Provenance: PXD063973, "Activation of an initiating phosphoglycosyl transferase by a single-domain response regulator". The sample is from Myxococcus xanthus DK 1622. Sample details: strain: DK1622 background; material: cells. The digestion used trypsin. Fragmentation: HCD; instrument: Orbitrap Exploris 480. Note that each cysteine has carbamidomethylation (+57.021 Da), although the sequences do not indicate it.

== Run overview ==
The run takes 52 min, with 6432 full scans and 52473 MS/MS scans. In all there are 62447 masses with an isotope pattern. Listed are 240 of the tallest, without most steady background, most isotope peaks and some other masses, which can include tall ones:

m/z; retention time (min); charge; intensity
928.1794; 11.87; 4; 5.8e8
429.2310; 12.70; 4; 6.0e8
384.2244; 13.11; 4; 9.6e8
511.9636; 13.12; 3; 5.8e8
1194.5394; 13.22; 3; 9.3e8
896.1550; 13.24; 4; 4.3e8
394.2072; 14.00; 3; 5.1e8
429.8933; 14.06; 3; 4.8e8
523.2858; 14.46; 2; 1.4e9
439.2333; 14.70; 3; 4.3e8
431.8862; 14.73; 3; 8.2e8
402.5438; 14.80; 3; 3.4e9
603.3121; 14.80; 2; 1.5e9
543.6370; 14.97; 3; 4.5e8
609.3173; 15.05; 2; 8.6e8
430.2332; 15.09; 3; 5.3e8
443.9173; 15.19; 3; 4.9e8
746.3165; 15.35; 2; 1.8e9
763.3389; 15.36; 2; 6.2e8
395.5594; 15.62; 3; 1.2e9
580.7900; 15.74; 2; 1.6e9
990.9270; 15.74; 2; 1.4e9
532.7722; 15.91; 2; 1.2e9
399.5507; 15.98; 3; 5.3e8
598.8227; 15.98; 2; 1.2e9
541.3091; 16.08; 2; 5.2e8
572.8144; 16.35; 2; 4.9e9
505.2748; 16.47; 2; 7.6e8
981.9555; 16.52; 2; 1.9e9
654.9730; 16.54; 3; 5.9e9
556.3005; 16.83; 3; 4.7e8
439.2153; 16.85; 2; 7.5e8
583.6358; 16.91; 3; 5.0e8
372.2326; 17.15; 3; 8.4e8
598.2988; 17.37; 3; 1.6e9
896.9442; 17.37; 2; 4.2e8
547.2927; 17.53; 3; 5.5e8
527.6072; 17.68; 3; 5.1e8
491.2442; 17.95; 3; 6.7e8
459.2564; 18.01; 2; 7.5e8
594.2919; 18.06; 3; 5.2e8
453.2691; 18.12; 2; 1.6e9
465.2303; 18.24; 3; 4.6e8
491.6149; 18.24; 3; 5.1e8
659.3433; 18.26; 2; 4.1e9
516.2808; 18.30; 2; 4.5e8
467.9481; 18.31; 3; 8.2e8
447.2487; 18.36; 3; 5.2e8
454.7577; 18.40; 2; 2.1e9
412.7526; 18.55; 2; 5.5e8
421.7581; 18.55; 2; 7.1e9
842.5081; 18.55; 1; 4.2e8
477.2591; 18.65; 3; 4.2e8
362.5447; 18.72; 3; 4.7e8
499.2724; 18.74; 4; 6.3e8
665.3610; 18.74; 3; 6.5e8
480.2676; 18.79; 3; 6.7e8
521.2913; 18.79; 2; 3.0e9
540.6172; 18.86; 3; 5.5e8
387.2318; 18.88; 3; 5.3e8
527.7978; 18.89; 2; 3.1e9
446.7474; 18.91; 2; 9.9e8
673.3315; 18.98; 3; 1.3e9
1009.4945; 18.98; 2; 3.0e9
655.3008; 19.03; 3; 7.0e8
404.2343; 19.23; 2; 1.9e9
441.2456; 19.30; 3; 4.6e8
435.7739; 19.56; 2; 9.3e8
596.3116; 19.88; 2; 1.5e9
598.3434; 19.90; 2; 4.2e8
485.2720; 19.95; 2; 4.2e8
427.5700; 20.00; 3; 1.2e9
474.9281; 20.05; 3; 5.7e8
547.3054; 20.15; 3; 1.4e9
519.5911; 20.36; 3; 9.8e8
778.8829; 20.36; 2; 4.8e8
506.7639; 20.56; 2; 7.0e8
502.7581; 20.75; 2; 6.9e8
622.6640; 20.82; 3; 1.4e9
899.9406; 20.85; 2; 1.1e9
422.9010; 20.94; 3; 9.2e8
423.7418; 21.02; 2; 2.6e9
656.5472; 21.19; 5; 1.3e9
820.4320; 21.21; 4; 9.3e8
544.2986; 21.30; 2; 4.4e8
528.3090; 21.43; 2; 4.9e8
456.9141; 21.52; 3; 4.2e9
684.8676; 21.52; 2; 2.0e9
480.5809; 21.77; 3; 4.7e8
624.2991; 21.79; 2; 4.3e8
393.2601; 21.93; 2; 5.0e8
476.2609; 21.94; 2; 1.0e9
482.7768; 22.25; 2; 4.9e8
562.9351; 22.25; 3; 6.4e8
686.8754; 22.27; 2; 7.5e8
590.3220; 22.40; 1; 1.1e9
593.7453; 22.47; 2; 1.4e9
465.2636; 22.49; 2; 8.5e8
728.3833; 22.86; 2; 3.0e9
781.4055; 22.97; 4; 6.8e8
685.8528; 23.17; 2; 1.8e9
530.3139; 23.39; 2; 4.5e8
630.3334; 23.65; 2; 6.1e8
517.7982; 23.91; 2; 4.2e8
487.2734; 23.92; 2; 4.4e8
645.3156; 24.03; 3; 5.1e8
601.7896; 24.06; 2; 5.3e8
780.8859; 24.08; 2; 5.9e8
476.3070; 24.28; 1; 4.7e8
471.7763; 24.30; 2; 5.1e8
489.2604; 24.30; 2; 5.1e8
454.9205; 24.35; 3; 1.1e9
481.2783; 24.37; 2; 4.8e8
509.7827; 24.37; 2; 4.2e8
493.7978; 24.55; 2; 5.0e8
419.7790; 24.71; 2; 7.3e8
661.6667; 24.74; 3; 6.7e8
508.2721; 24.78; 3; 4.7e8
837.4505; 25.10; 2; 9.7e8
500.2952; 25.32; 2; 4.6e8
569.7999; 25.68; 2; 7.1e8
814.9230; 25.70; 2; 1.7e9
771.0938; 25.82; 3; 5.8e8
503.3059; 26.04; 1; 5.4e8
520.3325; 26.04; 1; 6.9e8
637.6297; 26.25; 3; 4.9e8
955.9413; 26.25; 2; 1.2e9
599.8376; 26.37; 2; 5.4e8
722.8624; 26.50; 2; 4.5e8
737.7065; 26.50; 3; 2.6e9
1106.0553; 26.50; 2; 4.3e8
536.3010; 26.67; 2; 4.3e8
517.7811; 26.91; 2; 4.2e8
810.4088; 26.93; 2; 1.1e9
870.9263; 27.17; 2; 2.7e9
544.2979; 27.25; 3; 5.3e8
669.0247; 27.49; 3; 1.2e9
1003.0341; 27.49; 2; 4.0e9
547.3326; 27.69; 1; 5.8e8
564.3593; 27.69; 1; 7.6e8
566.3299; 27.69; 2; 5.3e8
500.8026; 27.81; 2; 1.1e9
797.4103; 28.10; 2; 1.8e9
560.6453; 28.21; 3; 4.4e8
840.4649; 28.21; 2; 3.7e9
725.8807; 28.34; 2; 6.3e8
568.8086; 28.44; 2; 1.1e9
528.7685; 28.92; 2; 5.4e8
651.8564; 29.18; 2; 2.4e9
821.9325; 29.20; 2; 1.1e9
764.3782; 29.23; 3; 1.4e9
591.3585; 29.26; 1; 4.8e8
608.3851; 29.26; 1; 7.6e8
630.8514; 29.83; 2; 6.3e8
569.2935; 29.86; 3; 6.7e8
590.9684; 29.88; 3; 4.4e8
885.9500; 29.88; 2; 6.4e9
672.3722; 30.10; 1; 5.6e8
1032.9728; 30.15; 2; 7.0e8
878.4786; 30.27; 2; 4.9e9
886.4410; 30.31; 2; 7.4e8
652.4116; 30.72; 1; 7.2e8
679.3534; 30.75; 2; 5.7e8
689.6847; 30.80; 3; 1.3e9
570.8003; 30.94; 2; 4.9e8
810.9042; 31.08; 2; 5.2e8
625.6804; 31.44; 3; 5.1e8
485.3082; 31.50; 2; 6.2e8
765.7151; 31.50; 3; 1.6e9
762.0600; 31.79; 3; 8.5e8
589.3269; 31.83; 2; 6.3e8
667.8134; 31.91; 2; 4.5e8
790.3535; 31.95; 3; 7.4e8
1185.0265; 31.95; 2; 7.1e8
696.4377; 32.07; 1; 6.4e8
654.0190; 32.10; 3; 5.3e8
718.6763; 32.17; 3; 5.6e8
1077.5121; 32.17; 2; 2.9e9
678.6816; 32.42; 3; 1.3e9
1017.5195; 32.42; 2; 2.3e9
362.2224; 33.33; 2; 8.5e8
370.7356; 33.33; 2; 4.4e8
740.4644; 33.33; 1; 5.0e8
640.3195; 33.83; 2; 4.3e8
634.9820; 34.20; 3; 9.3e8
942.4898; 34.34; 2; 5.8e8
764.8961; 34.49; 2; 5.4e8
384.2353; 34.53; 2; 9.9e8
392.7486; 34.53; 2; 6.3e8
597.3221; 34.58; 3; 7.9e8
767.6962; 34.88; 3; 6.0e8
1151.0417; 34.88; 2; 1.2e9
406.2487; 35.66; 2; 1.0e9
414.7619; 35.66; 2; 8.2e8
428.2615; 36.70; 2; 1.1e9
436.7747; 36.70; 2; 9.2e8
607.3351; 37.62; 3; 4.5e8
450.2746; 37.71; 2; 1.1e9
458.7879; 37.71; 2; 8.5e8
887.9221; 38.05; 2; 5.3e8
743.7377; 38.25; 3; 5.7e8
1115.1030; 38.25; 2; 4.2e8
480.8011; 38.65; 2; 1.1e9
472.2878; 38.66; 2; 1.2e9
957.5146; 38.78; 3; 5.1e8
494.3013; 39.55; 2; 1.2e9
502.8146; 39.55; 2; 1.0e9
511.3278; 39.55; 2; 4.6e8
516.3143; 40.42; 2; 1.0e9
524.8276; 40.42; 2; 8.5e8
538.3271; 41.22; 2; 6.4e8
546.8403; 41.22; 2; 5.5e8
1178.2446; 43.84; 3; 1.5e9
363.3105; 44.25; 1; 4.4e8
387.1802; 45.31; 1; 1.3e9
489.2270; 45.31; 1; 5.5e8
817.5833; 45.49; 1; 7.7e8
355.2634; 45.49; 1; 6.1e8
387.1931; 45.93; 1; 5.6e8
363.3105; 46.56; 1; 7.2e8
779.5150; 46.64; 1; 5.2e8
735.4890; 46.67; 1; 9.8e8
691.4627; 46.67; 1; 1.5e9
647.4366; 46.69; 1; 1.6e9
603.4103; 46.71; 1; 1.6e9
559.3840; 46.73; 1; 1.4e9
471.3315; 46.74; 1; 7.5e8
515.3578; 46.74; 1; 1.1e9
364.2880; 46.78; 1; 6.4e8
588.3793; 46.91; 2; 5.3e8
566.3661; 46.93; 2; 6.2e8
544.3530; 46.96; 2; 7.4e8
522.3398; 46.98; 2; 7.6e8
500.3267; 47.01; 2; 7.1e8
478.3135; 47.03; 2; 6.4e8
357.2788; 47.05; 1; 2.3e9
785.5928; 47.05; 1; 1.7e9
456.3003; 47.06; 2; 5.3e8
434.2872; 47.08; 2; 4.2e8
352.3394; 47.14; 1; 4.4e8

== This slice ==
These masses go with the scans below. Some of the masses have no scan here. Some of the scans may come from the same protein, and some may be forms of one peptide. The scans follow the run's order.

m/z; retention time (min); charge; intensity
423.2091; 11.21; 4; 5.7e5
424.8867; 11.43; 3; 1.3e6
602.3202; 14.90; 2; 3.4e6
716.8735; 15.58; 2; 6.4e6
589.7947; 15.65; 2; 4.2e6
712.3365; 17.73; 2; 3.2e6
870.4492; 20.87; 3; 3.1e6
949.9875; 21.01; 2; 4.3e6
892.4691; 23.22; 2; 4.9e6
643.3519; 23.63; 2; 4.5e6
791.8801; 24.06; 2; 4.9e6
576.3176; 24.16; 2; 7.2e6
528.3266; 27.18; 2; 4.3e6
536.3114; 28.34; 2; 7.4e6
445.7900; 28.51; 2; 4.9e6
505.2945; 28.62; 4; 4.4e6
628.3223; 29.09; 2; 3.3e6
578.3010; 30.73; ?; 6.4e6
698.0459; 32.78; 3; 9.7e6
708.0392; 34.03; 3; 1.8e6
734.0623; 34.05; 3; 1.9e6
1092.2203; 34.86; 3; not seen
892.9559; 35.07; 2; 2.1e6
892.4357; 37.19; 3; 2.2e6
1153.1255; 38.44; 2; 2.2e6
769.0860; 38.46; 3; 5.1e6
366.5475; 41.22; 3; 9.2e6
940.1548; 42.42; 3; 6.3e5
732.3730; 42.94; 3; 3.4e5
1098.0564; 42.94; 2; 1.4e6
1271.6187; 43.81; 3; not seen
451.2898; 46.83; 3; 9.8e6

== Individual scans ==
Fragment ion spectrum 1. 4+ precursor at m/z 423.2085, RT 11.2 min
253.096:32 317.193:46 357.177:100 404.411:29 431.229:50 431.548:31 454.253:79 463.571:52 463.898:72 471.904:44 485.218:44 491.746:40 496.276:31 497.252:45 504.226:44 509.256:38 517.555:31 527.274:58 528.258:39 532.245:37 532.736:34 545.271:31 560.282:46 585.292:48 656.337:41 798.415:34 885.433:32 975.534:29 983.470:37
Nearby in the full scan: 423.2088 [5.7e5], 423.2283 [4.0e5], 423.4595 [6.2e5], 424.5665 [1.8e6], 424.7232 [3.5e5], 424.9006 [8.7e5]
Peptide: AETPTHAPSAAAMHAAR
P(correct): 0.99
From: Chemotaxis protein methyltransferase CheR (MXAN_6948, Q1CX10)
Identified fragments: y3 317.193 | y4 454.253 | y14+++ 463.571 | y10++ 491.746 | y15+++ 497.252 | y11++ 527.274 | y5 585.292 | y6 656.337 | y8 798.415 | y9 885.433

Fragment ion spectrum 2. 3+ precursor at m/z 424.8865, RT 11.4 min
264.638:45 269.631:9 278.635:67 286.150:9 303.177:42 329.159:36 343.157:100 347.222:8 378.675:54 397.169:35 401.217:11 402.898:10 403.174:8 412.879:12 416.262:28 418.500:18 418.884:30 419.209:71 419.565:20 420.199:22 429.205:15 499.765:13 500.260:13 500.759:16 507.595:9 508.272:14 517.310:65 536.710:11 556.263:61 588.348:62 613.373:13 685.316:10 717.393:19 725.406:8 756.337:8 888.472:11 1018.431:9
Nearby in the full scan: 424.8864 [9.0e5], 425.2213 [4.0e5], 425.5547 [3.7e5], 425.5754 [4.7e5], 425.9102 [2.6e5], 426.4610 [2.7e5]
Peptide: RFDHEATLAGR
P(correct): 0.99
From: TonB-dependent receptor (MXAN_4746, Q1D365)
Identified fragments: b4-H2O++ 269.631 | b4++ 278.635 | y3-NH3 286.150 | y3 303.177 | b5++ 343.157 | b6++ 378.675 | y4 416.262 | parent-H2O+++ 418.884 | b3 419.209 | b7-H2O++ 420.199 | b7++ 429.205 | y5 517.310 | b4 556.263 | y6 588.348 | y7 717.393 | b6 756.337

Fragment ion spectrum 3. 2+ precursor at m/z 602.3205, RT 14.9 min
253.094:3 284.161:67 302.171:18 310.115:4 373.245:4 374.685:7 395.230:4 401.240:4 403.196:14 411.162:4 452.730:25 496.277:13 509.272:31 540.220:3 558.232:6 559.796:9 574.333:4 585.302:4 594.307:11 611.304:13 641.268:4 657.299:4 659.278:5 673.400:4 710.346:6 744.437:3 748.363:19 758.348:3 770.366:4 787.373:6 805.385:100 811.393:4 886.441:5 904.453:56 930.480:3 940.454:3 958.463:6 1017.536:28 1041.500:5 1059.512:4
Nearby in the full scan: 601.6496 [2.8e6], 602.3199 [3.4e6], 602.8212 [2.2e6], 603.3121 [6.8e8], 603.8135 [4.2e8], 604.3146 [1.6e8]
Peptide: SVSDAAVATQVR
P(correct): 0.90
From: Uncharacterized protein (MXAN_1177, Q1DD36)
Identified fragments: y10++ 509.272 | y5 574.333 | y6 673.400 | y7 744.437 | y10 1017.536
Likely also present: STLVGHDTFTK (2+, m/z 603.31): b3 302.171 | y3 395.230 | b4 401.240 | y4 496.277 | y5 611.304 | b7 710.346 | y6 748.363 | y7 805.385 | b8 811.393 | y8 904.453 | b9 958.463 | b10 1059.512

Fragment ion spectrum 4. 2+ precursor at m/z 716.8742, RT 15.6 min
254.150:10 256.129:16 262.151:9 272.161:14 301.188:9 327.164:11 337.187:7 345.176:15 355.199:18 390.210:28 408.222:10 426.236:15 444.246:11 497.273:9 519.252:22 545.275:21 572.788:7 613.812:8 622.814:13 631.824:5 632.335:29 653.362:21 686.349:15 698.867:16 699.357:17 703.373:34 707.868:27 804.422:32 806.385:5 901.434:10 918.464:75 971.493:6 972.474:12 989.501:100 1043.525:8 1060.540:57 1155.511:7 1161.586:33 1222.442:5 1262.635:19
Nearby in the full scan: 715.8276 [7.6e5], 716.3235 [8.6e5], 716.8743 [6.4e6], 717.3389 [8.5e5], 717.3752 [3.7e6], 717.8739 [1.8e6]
Peptide: VATTAANTALEGASR
P(correct): 0.99
From: Uncharacterized protein (MXAN_1177, Q1DD36)
Identified fragments: b3-H2O 254.150 | y2 262.151 | b3 272.161 | ATTA internal 345.176 | b4-H2O 355.199 | y4 390.210 | b5-H2O 426.236 | b5 444.246 | b6-H2O 497.273 | y5 519.252 | y12-NH3++ 572.788 | y13-H2O++ 622.814 | y13++ 631.824 | y6 632.335 | y7-NH3 686.349 | y7 703.373 | parent-H2O++ 707.868 | y8 804.422 | y9-NH3 901.434 | y9 918.464 | y10-H2O 971.493 | y10-NH3 972.474 | y10 989.501 | y11 1060.540 | y12 1161.586 | y13 1262.635

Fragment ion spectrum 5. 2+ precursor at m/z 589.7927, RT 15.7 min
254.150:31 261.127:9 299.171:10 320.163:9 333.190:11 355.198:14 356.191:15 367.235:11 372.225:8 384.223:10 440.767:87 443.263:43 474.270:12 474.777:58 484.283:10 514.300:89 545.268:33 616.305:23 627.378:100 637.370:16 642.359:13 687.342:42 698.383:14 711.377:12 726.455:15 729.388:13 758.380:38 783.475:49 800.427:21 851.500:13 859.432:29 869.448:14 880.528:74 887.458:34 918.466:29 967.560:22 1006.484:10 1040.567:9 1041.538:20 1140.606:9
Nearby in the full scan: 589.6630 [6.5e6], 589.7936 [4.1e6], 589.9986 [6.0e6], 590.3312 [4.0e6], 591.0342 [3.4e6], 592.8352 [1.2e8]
Peptide: TAFTAAAPDASR
P(correct): 0.99
From: Uncharacterized protein (MXAN_1177, Q1DD36)
Identified fragments: b3 320.163 | y3 333.190 | y5 545.268 | y6 616.305 | y7 687.342 | y8 758.380 | y9 859.432 | y10 1006.484
Likely also present: SKAGVAQSASPGVLAAQPK (3+, m/z 589.66): y3 372.225 | b5 443.263 | b6 514.300 | b7 642.359 | y7 726.455 | b8 729.388 | y8 783.475 | b9 800.427 | y9 880.528 | b10 887.458 | y10 967.560 | b12 1041.538 | b13 1140.606

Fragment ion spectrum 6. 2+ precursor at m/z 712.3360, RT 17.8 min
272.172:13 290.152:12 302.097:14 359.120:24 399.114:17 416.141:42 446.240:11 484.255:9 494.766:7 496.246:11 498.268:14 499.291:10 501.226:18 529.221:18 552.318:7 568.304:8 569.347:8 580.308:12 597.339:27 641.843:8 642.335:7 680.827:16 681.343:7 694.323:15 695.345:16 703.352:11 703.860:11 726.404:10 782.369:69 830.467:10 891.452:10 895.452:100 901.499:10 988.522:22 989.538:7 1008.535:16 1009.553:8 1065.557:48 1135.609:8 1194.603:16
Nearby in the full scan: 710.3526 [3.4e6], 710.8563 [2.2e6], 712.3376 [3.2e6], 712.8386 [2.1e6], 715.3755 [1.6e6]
Peptide: NDEGIIANTGYEK
P(correct): 0.99
From: TonB-dependent receptor (MXAN_4746, Q1D365)
Identified fragments: DEG internal 302.097 | b3 359.120 | b4-NH3 399.114 | b4 416.141 | b5 529.221 | y7 782.369 | y8 895.452 | y9 1008.535 | y10 1065.557 | y11 1194.603

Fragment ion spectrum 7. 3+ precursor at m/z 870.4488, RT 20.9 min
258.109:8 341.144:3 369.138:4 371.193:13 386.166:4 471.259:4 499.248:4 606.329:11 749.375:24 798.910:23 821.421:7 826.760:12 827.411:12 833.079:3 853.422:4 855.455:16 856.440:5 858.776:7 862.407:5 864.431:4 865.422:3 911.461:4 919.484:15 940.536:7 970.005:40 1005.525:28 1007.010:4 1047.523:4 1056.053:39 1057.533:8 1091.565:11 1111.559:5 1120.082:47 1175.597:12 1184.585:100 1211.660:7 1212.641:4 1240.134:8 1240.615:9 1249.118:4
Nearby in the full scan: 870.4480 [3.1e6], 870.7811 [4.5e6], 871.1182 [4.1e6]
Peptide: IQEGATATQIVGNDGVDENGRPIVR
P(correct): 0.99
From: TonB-dependent receptor (MXAN_4746, Q1D365)
Identified fragments: QE internal 258.109 | b3 371.193 | QEGA internal 386.166 | a5 471.259 | b5 499.248 | y11++ 606.329 | y14++ 749.375 | y15++ 798.910 | y16++ 855.455 | y17++ 919.484 | y8 940.536 | y18++ 970.005 | y19++ 1005.525 | y20-NH3++ 1047.523 | y20++ 1056.053 | y21++ 1091.565 | y22-NH3++ 1111.559 | y22++ 1120.082 | y23-H2O++ 1175.597 | y23++ 1184.585 | y11 1211.660

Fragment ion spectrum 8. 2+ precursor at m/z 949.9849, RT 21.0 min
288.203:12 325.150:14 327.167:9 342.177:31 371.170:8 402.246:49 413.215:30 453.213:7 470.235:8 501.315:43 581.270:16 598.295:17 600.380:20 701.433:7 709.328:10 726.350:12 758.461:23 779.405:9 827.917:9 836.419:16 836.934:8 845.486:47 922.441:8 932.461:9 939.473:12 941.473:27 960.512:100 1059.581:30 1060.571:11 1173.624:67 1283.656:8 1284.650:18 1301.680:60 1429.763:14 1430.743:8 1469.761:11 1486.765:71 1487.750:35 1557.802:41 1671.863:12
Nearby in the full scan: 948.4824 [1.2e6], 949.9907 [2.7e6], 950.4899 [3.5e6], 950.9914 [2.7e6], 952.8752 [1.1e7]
Peptide: NLNAGQQNVDSGTVVNLR
P(correct): 0.99
From: TonB-dependent receptor (MXAN_4746, Q1D365)
Identified fragments: y2 288.203 | b3-NH3 325.150 | b3 342.177 | QQN internal 371.170 | y3 402.246 | b4 413.215 | b5-NH3 453.213 | b5 470.235 | y4 501.315 | b6-NH3 581.270 | b6 598.295 | y5 600.380 | y6 701.433 | b7-NH3 709.328 | b7 726.350 | y7 758.461 | y15++ 779.405 | y16-NH3++ 827.917 | y16++ 836.419 | y8 845.486 | b9-NH3 922.441 | b9 939.473 | parent-NH3++ 941.473 | y9 960.512 | y10 1059.581 | y11 1173.624 | y12-NH3 1284.650 | y12 1301.680 | y14 1486.765 | y15 1557.802

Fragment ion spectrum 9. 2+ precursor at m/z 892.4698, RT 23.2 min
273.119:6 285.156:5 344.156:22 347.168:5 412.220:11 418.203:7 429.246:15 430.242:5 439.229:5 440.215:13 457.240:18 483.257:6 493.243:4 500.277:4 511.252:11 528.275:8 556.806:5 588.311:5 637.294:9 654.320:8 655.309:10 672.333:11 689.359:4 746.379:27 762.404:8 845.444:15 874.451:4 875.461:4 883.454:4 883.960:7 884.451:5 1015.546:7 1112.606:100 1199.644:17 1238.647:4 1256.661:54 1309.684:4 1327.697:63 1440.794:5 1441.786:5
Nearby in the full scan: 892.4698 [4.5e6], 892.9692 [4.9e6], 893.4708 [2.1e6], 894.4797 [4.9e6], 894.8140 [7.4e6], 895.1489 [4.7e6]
Peptide: ATGNIAGSPGLVGTGIAGDR
P(correct): 0.99
From: TonB-dependent receptor (MXAN_4746, Q1D365)
Identified fragments: y2-NH3 273.119 | GNI internal 285.156 | b4 344.156 | y3 347.168 | y4 418.203 | a5 429.246 | b5-H2O 439.229 | b5-NH3 440.215 | b5 457.240 | b6-NH3 511.252 | b6 528.275 | y12++ 556.806 | y6 588.311 | b8-H2O 654.320 | b8-NH3 655.309 | b8 672.333 | y7 689.359 | y8 746.379 | y9 845.444 | parent-NH3++ 883.960 | y11 1015.546 | y12 1112.606 | y13 1199.644 | y14-H2O 1238.647 | y14 1256.661 | y15-H2O 1309.684 | y15 1327.697

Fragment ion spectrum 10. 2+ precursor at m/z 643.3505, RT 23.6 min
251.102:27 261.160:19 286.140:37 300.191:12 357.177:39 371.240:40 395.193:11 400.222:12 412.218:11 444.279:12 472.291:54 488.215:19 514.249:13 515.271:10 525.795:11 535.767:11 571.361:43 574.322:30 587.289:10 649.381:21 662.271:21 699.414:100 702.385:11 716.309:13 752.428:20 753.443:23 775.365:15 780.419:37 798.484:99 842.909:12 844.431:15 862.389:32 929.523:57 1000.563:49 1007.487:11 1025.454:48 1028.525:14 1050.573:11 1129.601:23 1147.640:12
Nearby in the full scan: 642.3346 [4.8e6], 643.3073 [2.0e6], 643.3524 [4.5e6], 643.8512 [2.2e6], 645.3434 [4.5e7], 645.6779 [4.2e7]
Peptide: GVEAMVQVTPVR
P(correct): 0.99
From: TonB-dependent receptor (MXAN_4746, Q1D365)
Identified fragments: b3 286.140 | b4 357.177 | y3 371.240 | y4 472.291 | b5 488.215 | y5 571.361 | b6 587.289 | y6 699.414 | y7 798.484 | y8 929.523 | y9 1000.563 | y10 1129.601

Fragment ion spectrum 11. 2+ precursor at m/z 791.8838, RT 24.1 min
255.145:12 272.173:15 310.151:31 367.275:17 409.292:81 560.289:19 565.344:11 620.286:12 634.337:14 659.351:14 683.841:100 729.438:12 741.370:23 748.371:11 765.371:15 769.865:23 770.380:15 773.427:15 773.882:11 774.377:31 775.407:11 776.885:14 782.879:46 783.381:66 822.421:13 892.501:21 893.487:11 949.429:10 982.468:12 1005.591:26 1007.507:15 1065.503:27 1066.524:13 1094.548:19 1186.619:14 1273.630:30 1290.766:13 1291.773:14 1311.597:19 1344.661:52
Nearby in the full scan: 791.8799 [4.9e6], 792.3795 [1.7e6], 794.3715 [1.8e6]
Peptide: THASTYIEDASFLK
P(correct): 0.90
From: TonB-dependent receptor (MXAN_4746, Q1D365)
Identified fragments: b3 310.151 | y5 565.344 | y13++ 741.370 | b7 774.377 | parent-H2O++ 782.879 | parent-NH3++ 783.381 | y10 1186.619 | y11 1273.630 | y12 1344.661

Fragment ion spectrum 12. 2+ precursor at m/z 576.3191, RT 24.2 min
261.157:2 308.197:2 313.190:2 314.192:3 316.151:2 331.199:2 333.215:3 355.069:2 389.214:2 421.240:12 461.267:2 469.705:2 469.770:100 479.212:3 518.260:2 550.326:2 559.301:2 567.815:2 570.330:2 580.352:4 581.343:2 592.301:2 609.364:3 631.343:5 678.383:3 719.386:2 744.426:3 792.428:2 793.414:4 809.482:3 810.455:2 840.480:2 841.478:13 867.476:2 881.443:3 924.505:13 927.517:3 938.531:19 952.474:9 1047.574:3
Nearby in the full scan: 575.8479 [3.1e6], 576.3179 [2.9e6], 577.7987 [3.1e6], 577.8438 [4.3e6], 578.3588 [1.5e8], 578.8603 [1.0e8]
Peptide: NIDSIYIVSK
P(correct): 0.90
From: TonB-dependent receptor (MXAN_4746, Q1D365)
Identified fragments: y3 333.215 | parent-NH3++ 567.815 | y5 609.364 | y7 809.482 | y8 924.505
Likely also present: VIPPIIEGANK (2+, m/z 575.85): y2 261.157 | y4 389.214 | y5 518.260 | y6 631.343 | y7 744.426 | y8 841.478 | y9 938.531

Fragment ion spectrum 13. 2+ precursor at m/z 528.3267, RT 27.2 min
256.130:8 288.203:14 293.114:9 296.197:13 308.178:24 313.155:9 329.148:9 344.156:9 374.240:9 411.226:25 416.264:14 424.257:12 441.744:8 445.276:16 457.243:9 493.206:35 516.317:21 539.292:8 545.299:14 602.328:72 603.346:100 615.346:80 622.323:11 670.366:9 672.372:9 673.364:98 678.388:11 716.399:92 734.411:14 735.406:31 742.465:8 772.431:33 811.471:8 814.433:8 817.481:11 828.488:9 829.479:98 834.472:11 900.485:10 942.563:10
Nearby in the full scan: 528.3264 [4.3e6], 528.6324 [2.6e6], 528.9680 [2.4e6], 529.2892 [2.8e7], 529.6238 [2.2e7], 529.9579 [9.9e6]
Peptide: none found
Several fragments fit a peptide of similar m/z: LNPVVDQTLSAANLK (3+, m/z 528.30): y3 374.240 | b4 424.257 | y4 445.276 | y5 516.317 | y6 603.346 | y8 817.481

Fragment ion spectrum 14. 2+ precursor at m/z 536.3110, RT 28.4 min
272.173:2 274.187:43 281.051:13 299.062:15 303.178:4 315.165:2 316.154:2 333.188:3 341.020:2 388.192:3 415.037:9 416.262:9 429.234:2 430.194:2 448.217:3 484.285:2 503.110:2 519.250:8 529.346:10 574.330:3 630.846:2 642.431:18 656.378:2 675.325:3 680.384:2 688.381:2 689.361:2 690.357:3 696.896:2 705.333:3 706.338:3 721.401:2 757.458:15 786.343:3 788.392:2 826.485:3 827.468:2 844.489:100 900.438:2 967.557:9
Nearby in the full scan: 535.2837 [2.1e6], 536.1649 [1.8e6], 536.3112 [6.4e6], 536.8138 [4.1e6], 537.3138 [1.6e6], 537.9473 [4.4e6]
Peptide: NISDLLLQR
P(correct): 0.99
From: TonB-dependent receptor (MXAN_4746, Q1D365)
Identified fragments: y2 303.178 | b3 315.165 | y3 416.262 | ISDL internal 429.234 | b4 430.194 | y4 529.346 | y5 642.431 | y6 757.458 | y7-H2O 826.485 | y7-NH3 827.468 | y7 844.489
Likely also present: AHYDLEGLWADASR (3+, m/z 535.25): y3 333.188 | y4 448.217 | y5 519.250 | y6 705.333 | b7 786.343

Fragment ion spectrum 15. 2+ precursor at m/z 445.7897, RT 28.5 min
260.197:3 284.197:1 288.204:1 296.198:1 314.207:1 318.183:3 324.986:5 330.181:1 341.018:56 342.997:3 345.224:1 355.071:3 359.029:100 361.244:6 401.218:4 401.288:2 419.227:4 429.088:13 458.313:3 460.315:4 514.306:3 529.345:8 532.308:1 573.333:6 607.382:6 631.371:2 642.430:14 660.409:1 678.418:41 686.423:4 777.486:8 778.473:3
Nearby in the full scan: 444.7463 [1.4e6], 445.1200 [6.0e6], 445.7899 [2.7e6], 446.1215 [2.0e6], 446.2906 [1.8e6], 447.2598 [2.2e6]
Peptide: LVAYLIAK
P(correct): 0.50
Alternatives: other [0.50]
Identified fragments: b3 284.197 | y3-NH3 314.207 | y5 607.382 | y6 678.418 | y7 777.486

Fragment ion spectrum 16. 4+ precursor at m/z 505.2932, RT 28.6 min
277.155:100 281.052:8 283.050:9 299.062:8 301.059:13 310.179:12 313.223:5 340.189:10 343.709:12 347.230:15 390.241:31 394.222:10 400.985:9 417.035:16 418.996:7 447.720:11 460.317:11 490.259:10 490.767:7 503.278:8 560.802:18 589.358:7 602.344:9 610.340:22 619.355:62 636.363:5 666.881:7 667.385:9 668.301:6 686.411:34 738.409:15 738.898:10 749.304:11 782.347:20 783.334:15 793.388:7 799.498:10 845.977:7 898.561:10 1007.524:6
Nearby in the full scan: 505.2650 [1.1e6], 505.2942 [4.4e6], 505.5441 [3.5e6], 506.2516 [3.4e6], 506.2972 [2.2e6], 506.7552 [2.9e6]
Peptide: unidentified

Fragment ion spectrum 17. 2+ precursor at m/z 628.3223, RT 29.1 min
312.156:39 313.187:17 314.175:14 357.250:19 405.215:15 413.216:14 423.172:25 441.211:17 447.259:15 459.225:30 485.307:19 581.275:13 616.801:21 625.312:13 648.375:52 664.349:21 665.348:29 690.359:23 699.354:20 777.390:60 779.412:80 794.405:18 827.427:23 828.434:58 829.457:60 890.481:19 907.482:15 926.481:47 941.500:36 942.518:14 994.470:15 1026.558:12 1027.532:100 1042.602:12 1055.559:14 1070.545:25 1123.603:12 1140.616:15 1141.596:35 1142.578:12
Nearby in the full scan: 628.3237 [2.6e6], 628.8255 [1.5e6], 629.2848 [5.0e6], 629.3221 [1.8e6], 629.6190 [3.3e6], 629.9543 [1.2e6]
Peptide: EVTFMYQLPK
P(correct): 0.99
From: TonB-dependent receptor (MXAN_4746, Q1D365)
Identified fragments: b3-H2O 312.156 | y3 357.250 | YQL internal 405.215 | MYQ internal 423.172 | b4-H2O 459.225 | y4 485.307 | y5 648.375 | y6 779.412 | y7 926.481 | b8-H2O 994.470 | y8 1027.532

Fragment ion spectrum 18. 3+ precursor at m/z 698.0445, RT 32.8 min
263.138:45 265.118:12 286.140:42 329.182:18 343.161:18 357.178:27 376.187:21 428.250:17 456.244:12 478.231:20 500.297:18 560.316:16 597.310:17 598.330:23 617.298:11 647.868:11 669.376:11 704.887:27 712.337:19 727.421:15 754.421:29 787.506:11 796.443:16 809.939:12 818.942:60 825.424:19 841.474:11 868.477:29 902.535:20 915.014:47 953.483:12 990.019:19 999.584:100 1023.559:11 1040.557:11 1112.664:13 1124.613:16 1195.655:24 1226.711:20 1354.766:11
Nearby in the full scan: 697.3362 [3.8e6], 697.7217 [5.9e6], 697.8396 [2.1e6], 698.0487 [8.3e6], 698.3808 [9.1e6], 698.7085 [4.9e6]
Peptide: LGDAVEVNVATNLVHSLGQR
P(correct): 0.99
From: TonB-dependent receptor (MXAN_4746, Q1D365)
Identified fragments: b3 286.140 | a4 329.182 | EVN internal 343.161 | b4 357.178 | a5 428.250 | b5 456.244 | y5 560.316 | y11++ 598.330 | y12++ 647.868 | y13++ 704.887 | y14++ 754.421 | y7 796.443 | y15-H2O++ 809.939 | y15++ 818.942 | y16++ 868.477 | y19++ 990.019 | y10 1124.613 | y11 1195.655
Likely also present: YVFDIVQNLPDAQVTLKK (3+, m/z 697.72): b2 263.138 | y7 787.506 | y8 902.535 | y9 999.584 | y10 1112.664 | y11 1226.711 | y12 1354.766

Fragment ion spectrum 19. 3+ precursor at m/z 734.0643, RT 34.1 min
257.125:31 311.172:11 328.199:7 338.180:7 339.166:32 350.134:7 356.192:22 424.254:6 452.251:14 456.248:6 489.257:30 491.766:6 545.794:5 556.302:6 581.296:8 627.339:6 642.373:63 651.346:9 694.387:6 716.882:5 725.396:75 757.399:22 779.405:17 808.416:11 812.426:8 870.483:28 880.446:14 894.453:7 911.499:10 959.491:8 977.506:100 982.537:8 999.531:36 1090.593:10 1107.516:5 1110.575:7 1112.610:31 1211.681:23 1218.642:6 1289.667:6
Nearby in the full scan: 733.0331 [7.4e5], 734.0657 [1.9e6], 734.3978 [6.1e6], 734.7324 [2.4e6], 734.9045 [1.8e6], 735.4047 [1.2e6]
Peptide: GAGAVSLAANVAQLPTGAVETFR
P(correct): 0.99
From: Uncharacterized protein (MXAN_1177, Q1DD36)
Identified fragments: b4 257.125 | a5 328.199 | b5-H2O 338.180 | b5 356.192 | y9++ 489.257 | y10++ 545.794 | b7 556.302 | b8 627.339 | y5 651.346 | y7 779.405 | b10 812.426 | y17-H2O++ 870.483 | y8 880.446 | b11-NH3 894.453 | b11 911.499 | y9-H2O 959.491 | y9 977.506 | b12 982.537 | y20-NH3++ 999.531 | y10 1090.593 | b13 1110.575 | y11 1218.642 | y12 1289.667

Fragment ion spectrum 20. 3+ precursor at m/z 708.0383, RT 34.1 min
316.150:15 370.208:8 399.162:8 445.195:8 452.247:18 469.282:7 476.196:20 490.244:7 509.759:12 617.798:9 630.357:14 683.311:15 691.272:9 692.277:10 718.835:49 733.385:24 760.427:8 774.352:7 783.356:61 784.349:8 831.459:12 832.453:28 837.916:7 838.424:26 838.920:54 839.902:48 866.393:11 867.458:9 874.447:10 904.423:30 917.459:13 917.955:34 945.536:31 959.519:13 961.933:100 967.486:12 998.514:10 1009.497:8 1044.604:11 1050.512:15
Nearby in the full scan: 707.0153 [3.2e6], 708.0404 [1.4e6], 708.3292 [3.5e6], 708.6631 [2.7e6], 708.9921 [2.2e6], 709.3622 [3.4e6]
Peptide: AHAACGQLGLAIQAATQALEK
P(correct): 0.90
From: Tetratricopeptide repeat protein (MXAN_6747, Q1CXK9)
Identified fragments: b10++ 490.244 | y7 760.427 | y8 831.459 | b9 866.393 | b18++ 867.458 | y9 959.519 | b11 1050.512
Likely also present: GLAQVLVSTVAAER (2+, m/z 707.41): b4 370.208 | y7 733.385 | y8 832.453 | y9 945.536 | y10 1044.604

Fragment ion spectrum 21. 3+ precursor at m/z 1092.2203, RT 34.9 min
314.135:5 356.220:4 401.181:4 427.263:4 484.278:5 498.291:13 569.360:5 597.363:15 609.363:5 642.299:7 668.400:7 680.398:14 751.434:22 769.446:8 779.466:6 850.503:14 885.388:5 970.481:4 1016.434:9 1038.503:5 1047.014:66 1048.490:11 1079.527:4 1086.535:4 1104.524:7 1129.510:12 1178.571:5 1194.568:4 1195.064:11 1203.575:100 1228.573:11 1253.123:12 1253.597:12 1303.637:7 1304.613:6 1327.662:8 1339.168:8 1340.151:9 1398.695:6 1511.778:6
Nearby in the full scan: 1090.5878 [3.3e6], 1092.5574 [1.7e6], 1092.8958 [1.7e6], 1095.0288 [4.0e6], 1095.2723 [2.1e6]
Peptide: LLEAAVATVPTDPGPTNDLAVVLMQDNEHSR selected as M+1
P(correct): 0.99
From: Tetratricopeptide repeat protein (MXAN_6747, Q1CXK9)
Identified fragments: PTD internal 314.135 | b3 356.220 | b4 427.263 | b5 498.291 | b6 597.363 | y5 642.299 | b7 668.400 | b8-H2O 751.434 | b8 769.446 | b9-H2O 850.503 | y7 885.388 | y8 1016.434 | y19-NH3++ 1038.503 | y19++ 1047.014 | y20++ 1104.524 | y9 1129.510 | y22-H2O++ 1194.568 | y22-NH3++ 1195.064 | y22++ 1203.575 | y10 1228.573 | y23++ 1253.123 | y24++ 1303.637 | y11 1327.662 | y25++ 1339.168 | y12 1398.695 | y13 1511.778

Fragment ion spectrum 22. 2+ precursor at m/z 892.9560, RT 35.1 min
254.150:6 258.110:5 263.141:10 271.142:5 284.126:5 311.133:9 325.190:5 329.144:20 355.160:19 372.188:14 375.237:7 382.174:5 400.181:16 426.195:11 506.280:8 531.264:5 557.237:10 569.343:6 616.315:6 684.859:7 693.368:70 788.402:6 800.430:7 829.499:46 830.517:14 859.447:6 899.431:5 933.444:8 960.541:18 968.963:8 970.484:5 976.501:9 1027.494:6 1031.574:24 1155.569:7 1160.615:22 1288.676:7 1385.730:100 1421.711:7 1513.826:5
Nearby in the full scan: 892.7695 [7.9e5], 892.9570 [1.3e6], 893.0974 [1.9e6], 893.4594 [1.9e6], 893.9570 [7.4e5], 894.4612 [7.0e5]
Peptide: AAEGAPQEAMPLLMLSR
P(correct): 0.99
From: Tetratricopeptide repeat protein (MXAN_6747, Q1CXK9)
Identified fragments: QE internal 258.110 | b4-H2O 311.133 | b4 329.144 | PQE internal 355.160 | a5 372.188 | y3 375.237 | b5-H2O 382.174 | b5 400.181 | APQE internal 426.195 | y4 506.280 | PQEAM internal 557.237 | y12-NH3++ 684.859 | y12++ 693.368 | y7 829.499 | y8 960.541 | y9 1031.574 | y10 1160.615 | y11 1288.676 | y12 1385.730

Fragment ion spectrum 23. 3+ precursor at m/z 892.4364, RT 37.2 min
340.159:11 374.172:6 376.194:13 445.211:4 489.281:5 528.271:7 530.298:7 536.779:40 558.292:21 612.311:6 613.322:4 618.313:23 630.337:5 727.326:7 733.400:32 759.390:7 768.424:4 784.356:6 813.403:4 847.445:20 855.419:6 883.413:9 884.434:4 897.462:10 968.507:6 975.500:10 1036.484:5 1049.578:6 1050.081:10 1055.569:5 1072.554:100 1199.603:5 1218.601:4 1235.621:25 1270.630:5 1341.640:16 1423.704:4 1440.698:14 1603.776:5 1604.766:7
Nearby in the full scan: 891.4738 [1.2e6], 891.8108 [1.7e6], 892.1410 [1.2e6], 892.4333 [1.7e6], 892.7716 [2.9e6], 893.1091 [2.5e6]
Peptide: APEFLPLEANSDGVYPQNPFLSNR
P(correct): 0.90
From: TonB-dependent receptor (MXAN_4746, Q1D365)
Identified fragments: PQN internal 340.159 | PEF internal 374.172 | y3 376.194 | b4 445.211 | y4 489.281 | y9-NH3++ 528.271 | a5 530.298 | y9++ 536.779 | b5 558.292 | y10++ 618.313 | y6 733.400 | b7 768.424 | y7 847.445 | b8 897.462 | b9 968.507 | y8 975.500 | y9 1072.554 | y10-NH3 1218.601 | y10 1235.621 | b13 1341.640 | b14 1440.698 | b15 1603.776 | b15 isotope 1604.766

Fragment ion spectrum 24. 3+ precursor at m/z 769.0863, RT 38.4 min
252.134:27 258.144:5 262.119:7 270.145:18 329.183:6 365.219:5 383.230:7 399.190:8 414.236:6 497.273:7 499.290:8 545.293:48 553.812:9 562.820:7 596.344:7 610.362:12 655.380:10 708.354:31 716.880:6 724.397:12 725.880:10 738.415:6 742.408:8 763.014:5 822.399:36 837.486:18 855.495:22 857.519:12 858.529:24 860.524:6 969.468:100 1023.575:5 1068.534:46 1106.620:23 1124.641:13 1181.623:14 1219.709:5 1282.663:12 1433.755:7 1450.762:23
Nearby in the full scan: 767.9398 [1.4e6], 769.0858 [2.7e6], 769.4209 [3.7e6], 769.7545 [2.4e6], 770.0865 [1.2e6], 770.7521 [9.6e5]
Peptide: LQSGLGVSLPATLVFNYPTAEK
P(correct): 0.99
From: Non-ribosomal peptide synthase/polyketide synthase (MXAN_4299, Q1D4E9)
Identified fragments: PAT-H2O internal 252.134 | y2-H2O 258.144 | FN internal 262.119 | PAT internal 270.145 | b3 329.183 | LPAT internal 383.230 | PTAE internal 399.190 | b5 499.290 | y5 545.293 | b7 655.380 | y6 708.354 | y13-H2O++ 716.880 | b8-H2O 724.397 | y13++ 725.880 | b8 742.408 | y7 822.399 | b9-H2O 837.486 | b9 855.495 | y8 969.468 | b11 1023.575 | y9 1068.534 | b12-H2O 1106.620 | b12 1124.641 | y10 1181.623 | b13-H2O 1219.709 | y11 1282.663 | y13-NH3 1433.755 | y13 1450.762

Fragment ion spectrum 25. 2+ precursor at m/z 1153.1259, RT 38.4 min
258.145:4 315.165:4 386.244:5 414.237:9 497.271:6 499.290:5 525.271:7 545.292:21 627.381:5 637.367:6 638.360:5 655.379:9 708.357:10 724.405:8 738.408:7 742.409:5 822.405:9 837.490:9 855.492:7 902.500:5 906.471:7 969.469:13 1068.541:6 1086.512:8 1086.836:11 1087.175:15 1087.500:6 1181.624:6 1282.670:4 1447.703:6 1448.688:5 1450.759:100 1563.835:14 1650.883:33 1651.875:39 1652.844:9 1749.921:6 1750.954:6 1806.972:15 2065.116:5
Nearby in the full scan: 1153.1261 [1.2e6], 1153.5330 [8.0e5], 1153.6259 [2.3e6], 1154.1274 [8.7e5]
Same neutral mass as scan 24, in a different charge state and at about the same time. The peaks in common include that scan's y5, y6, y7, y8, y9, y10, y11 and y13.
Peptide: LQSGLGVSLPATLVFNYPTAEK
P(correct): 0.99
From: Non-ribosomal peptide synthase/polyketide synthase (MXAN_4299, Q1D4E9)
Identified fragments: y2-H2O 258.145 | SGLG internal 315.165 | b5 499.290 | y5 545.292 | a7 627.381 | b7-H2O 637.367 | b7-NH3 638.360 | b7 655.379 | y6 708.357 | b8-H2O 724.405 | b8 742.409 | y7 822.405 | b9-H2O 837.490 | b9 855.492 | y8 969.469 | y9 1068.541 | y10 1181.624 | y11 1282.670 | y13 1450.759 | y14 1563.835 | y15 1650.883 | y15 isotope 1651.875 | y16 1749.921 | y17 1806.972

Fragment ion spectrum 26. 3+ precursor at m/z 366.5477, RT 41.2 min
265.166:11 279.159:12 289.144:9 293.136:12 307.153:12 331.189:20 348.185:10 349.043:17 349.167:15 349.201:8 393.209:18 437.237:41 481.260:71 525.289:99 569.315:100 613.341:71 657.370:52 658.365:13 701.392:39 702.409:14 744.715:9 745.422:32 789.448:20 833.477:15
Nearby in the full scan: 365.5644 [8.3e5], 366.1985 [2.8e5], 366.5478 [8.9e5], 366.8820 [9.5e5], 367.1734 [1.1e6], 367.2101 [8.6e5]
Peptide: no confident match

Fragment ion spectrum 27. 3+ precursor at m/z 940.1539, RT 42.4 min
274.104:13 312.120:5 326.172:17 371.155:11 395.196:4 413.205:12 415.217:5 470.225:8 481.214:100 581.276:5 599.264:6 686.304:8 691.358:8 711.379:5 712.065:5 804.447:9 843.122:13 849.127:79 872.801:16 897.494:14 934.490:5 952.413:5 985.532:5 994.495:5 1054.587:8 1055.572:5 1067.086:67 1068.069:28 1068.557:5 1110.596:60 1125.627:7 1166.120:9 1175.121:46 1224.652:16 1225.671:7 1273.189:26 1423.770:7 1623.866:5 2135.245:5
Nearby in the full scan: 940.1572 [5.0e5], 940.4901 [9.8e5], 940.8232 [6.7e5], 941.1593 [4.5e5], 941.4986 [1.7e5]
Peptide: SDAPVESPLEGLAEANLAHLLSEQLSK
P(correct): 0.90
From: Non-ribosomal peptide synthase/polyketide synthase (MXAN_4299, Q1D4E9)
Identified fragments: b3 274.104 | PVE internal 326.172 | b4 371.155 | PVES internal 413.205 | b5 470.225 | b6 599.264 | b7 686.304 | y6 691.358 | y7 804.447 | y24+++ 849.127 | y25+++ 872.801 | y17++ 897.494 | parent-NH3+++ 934.490 | y9 1054.587 | y20++ 1067.086 | y21++ 1110.596 | y10 1125.627 | y22-H2O++ 1166.120 | y22++ 1175.121 | y23++ 1224.652 | y24++ 1273.189 | y13 1423.770 | y15 1623.866

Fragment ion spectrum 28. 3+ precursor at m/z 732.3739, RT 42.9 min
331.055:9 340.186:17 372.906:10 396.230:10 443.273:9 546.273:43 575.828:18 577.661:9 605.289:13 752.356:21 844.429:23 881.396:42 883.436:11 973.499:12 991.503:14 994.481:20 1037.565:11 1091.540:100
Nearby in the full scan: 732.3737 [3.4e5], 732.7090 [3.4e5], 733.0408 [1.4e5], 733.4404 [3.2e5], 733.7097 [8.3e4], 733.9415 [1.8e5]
Peptide: LATQLMDAFIPLEFTEEAR
P(correct): 0.90
From: Non-ribosomal peptide synthase/polyketide synthase (MXAN_4299, Q1D4E9)
Identified fragments: PLE internal 340.186 | b4-H2O 396.230 | y9++ 546.273 | y5 605.289 | y6 752.356 | b8 844.429 | y7 881.396 | b9-H2O 973.499 | b9 991.503 | y8 994.481 | y9 1091.540

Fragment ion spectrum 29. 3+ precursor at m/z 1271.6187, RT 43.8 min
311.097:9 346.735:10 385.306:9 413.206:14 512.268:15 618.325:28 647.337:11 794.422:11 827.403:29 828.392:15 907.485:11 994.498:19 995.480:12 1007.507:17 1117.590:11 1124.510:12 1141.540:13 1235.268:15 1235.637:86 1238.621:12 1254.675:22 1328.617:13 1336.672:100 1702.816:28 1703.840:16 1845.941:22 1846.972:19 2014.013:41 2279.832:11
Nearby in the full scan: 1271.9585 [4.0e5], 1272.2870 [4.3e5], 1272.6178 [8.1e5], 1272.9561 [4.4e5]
Peptide: FQQENSLFFPPELNFEPIDDGLPGSSLFGTSQVR
P(correct): 0.40
Alternatives: FQQENSLFFPPELNFEPLDDGLPGSSLFGTSQVR [0.15]; other [0.45]
The sequence fits with Ile and with Leu.
From: TonB-dependent receptor (MXAN_4746, Q1D365), if the peptide is right
Identified fragments under the best match: y12++ 618.325 | y6 647.337 | y7 794.422 | y8 907.485 | b9-NH3 1124.510 | b9 1141.540 | y12 1235.637 | y25++ 1336.672 | y18 1845.941

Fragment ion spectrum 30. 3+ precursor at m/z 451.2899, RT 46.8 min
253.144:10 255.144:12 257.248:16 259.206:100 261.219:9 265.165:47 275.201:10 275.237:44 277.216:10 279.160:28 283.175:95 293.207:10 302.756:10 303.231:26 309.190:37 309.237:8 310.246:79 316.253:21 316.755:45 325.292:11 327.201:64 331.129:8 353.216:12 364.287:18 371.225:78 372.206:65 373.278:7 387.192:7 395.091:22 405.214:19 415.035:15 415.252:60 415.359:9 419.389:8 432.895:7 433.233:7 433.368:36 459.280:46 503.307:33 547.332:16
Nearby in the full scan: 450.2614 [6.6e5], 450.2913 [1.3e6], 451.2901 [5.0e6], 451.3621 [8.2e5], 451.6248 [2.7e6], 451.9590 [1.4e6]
Peptide: unassigned

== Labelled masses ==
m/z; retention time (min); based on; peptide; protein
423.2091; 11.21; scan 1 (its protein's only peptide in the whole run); AETPTHAPSAAAMHAAR; Chemotaxis protein methyltransferase CheR (Q1CX10) (rests on one peptide)
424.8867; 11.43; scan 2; RFDHEATLAGR; TonB-dependent receptor (Q1D365)
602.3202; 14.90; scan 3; SVSDAAVATQVR; Uncharacterized protein (Q1DD36)
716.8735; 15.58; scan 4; VATTAANTALEGASR; Uncharacterized protein (Q1DD36)
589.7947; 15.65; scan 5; TAFTAAAPDASR; Uncharacterized protein (Q1DD36)
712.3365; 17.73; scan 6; NDEGIIANTGYEK; TonB-dependent receptor (Q1D365)
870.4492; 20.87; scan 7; IQEGATATQIVGNDGVDENGRPIVR; TonB-dependent receptor (Q1D365)
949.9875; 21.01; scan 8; NLNAGQQNVDSGTVVNLR; TonB-dependent receptor (Q1D365)
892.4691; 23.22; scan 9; ATGNIAGSPGLVGTGIAGDR; TonB-dependent receptor (Q1D365)
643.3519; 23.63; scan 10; GVEAMVQVTPVR; TonB-dependent receptor (Q1D365)
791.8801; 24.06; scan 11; THASTYIEDASFLK; TonB-dependent receptor (Q1D365)
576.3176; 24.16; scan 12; NIDSIYIVSK; TonB-dependent receptor (Q1D365)
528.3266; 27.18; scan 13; unknown; -
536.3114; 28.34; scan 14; NISDLLLQR; TonB-dependent receptor (Q1D365)
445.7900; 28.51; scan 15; LVAYLIAK (only a guess); -
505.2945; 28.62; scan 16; unknown; -
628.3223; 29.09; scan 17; EVTFMYQLPK; TonB-dependent receptor (Q1D365)
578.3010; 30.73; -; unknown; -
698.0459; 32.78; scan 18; LGDAVEVNVATNLVHSLGQR; TonB-dependent receptor (Q1D365)
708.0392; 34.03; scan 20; AHAACGQLGLAIQAATQALEK; Tetratricopeptide repeat protein (Q1CXK9)
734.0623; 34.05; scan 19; GAGAVSLAANVAQLPTGAVETFR; Uncharacterized protein (Q1DD36)
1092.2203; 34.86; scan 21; LLEAAVATVPTDPGPTNDLAVVLMQDNEHSR selected as M+1; Tetratricopeptide repeat protein (Q1CXK9)
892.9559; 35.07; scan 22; AAEGAPQEAMPLLMLSR; Tetratricopeptide repeat protein (Q1CXK9)
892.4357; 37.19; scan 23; APEFLPLEANSDGVYPQNPFLSNR; TonB-dependent receptor (Q1D365)
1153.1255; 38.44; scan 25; LQSGLGVSLPATLVFNYPTAEK; Non-ribosomal peptide synthase/polyketide synthase (Q1D4E9)
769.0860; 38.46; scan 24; LQSGLGVSLPATLVFNYPTAEK; Non-ribosomal peptide synthase/polyketide synthase (Q1D4E9)
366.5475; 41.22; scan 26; unknown; -
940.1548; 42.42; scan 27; SDAPVESPLEGLAEANLAHLLSEQLSK; Non-ribosomal peptide synthase/polyketide synthase (Q1D4E9)
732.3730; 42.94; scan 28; LATQLMDAFIPLEFTEEAR; Non-ribosomal peptide synthase/polyketide synthase (Q1D4E9)
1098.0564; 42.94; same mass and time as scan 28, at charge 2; LATQLMDAFIPLEFTEEAR; Non-ribosomal peptide synthase/polyketide synthase (Q1D4E9)
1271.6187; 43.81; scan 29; FQQENSLFFPPELNFEPIDDGLPGSSLFGTSQVR (only a guess); TonB-dependent receptor (Q1D365), if the peptide is right
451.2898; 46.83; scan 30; unknown; -

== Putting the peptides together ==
- Scans 2, 6, 7, 8, 9, 10, 11, 12, 14, 17, 18 and 23: 12 peptides of TonB-dependent receptor (MXAN_4746, Q1D365). These scans cover residues 290-300, 328-340, 351-370, 389-412, 526-553, 643-662, 695-703, 725-736, 776-800, 866-879 and 882-891 of its 956 residues. Scan 29 may belong here too.
- Scans 3, 4, 5 and 19: 4 peptides of Uncharacterized protein (MXAN_1177, Q1DD36). These scans cover residues 60-71, 102-124, 178-189 and 195-209 of its 321 residues.
- Scans 20, 21 and 22: 3 peptides of Tetratricopeptide repeat protein (MXAN_6747, Q1CXK9). These scans cover residues 163-200 and 297-327 of its 389 residues.
- Scans 24, 25, 27 and 28: 3 peptides of Non-ribosomal peptide synthase/polyketide synthase (MXAN_4299, Q1D4E9). These scans cover residues 2900-2940 and 2945-2971 of its 2973 residues.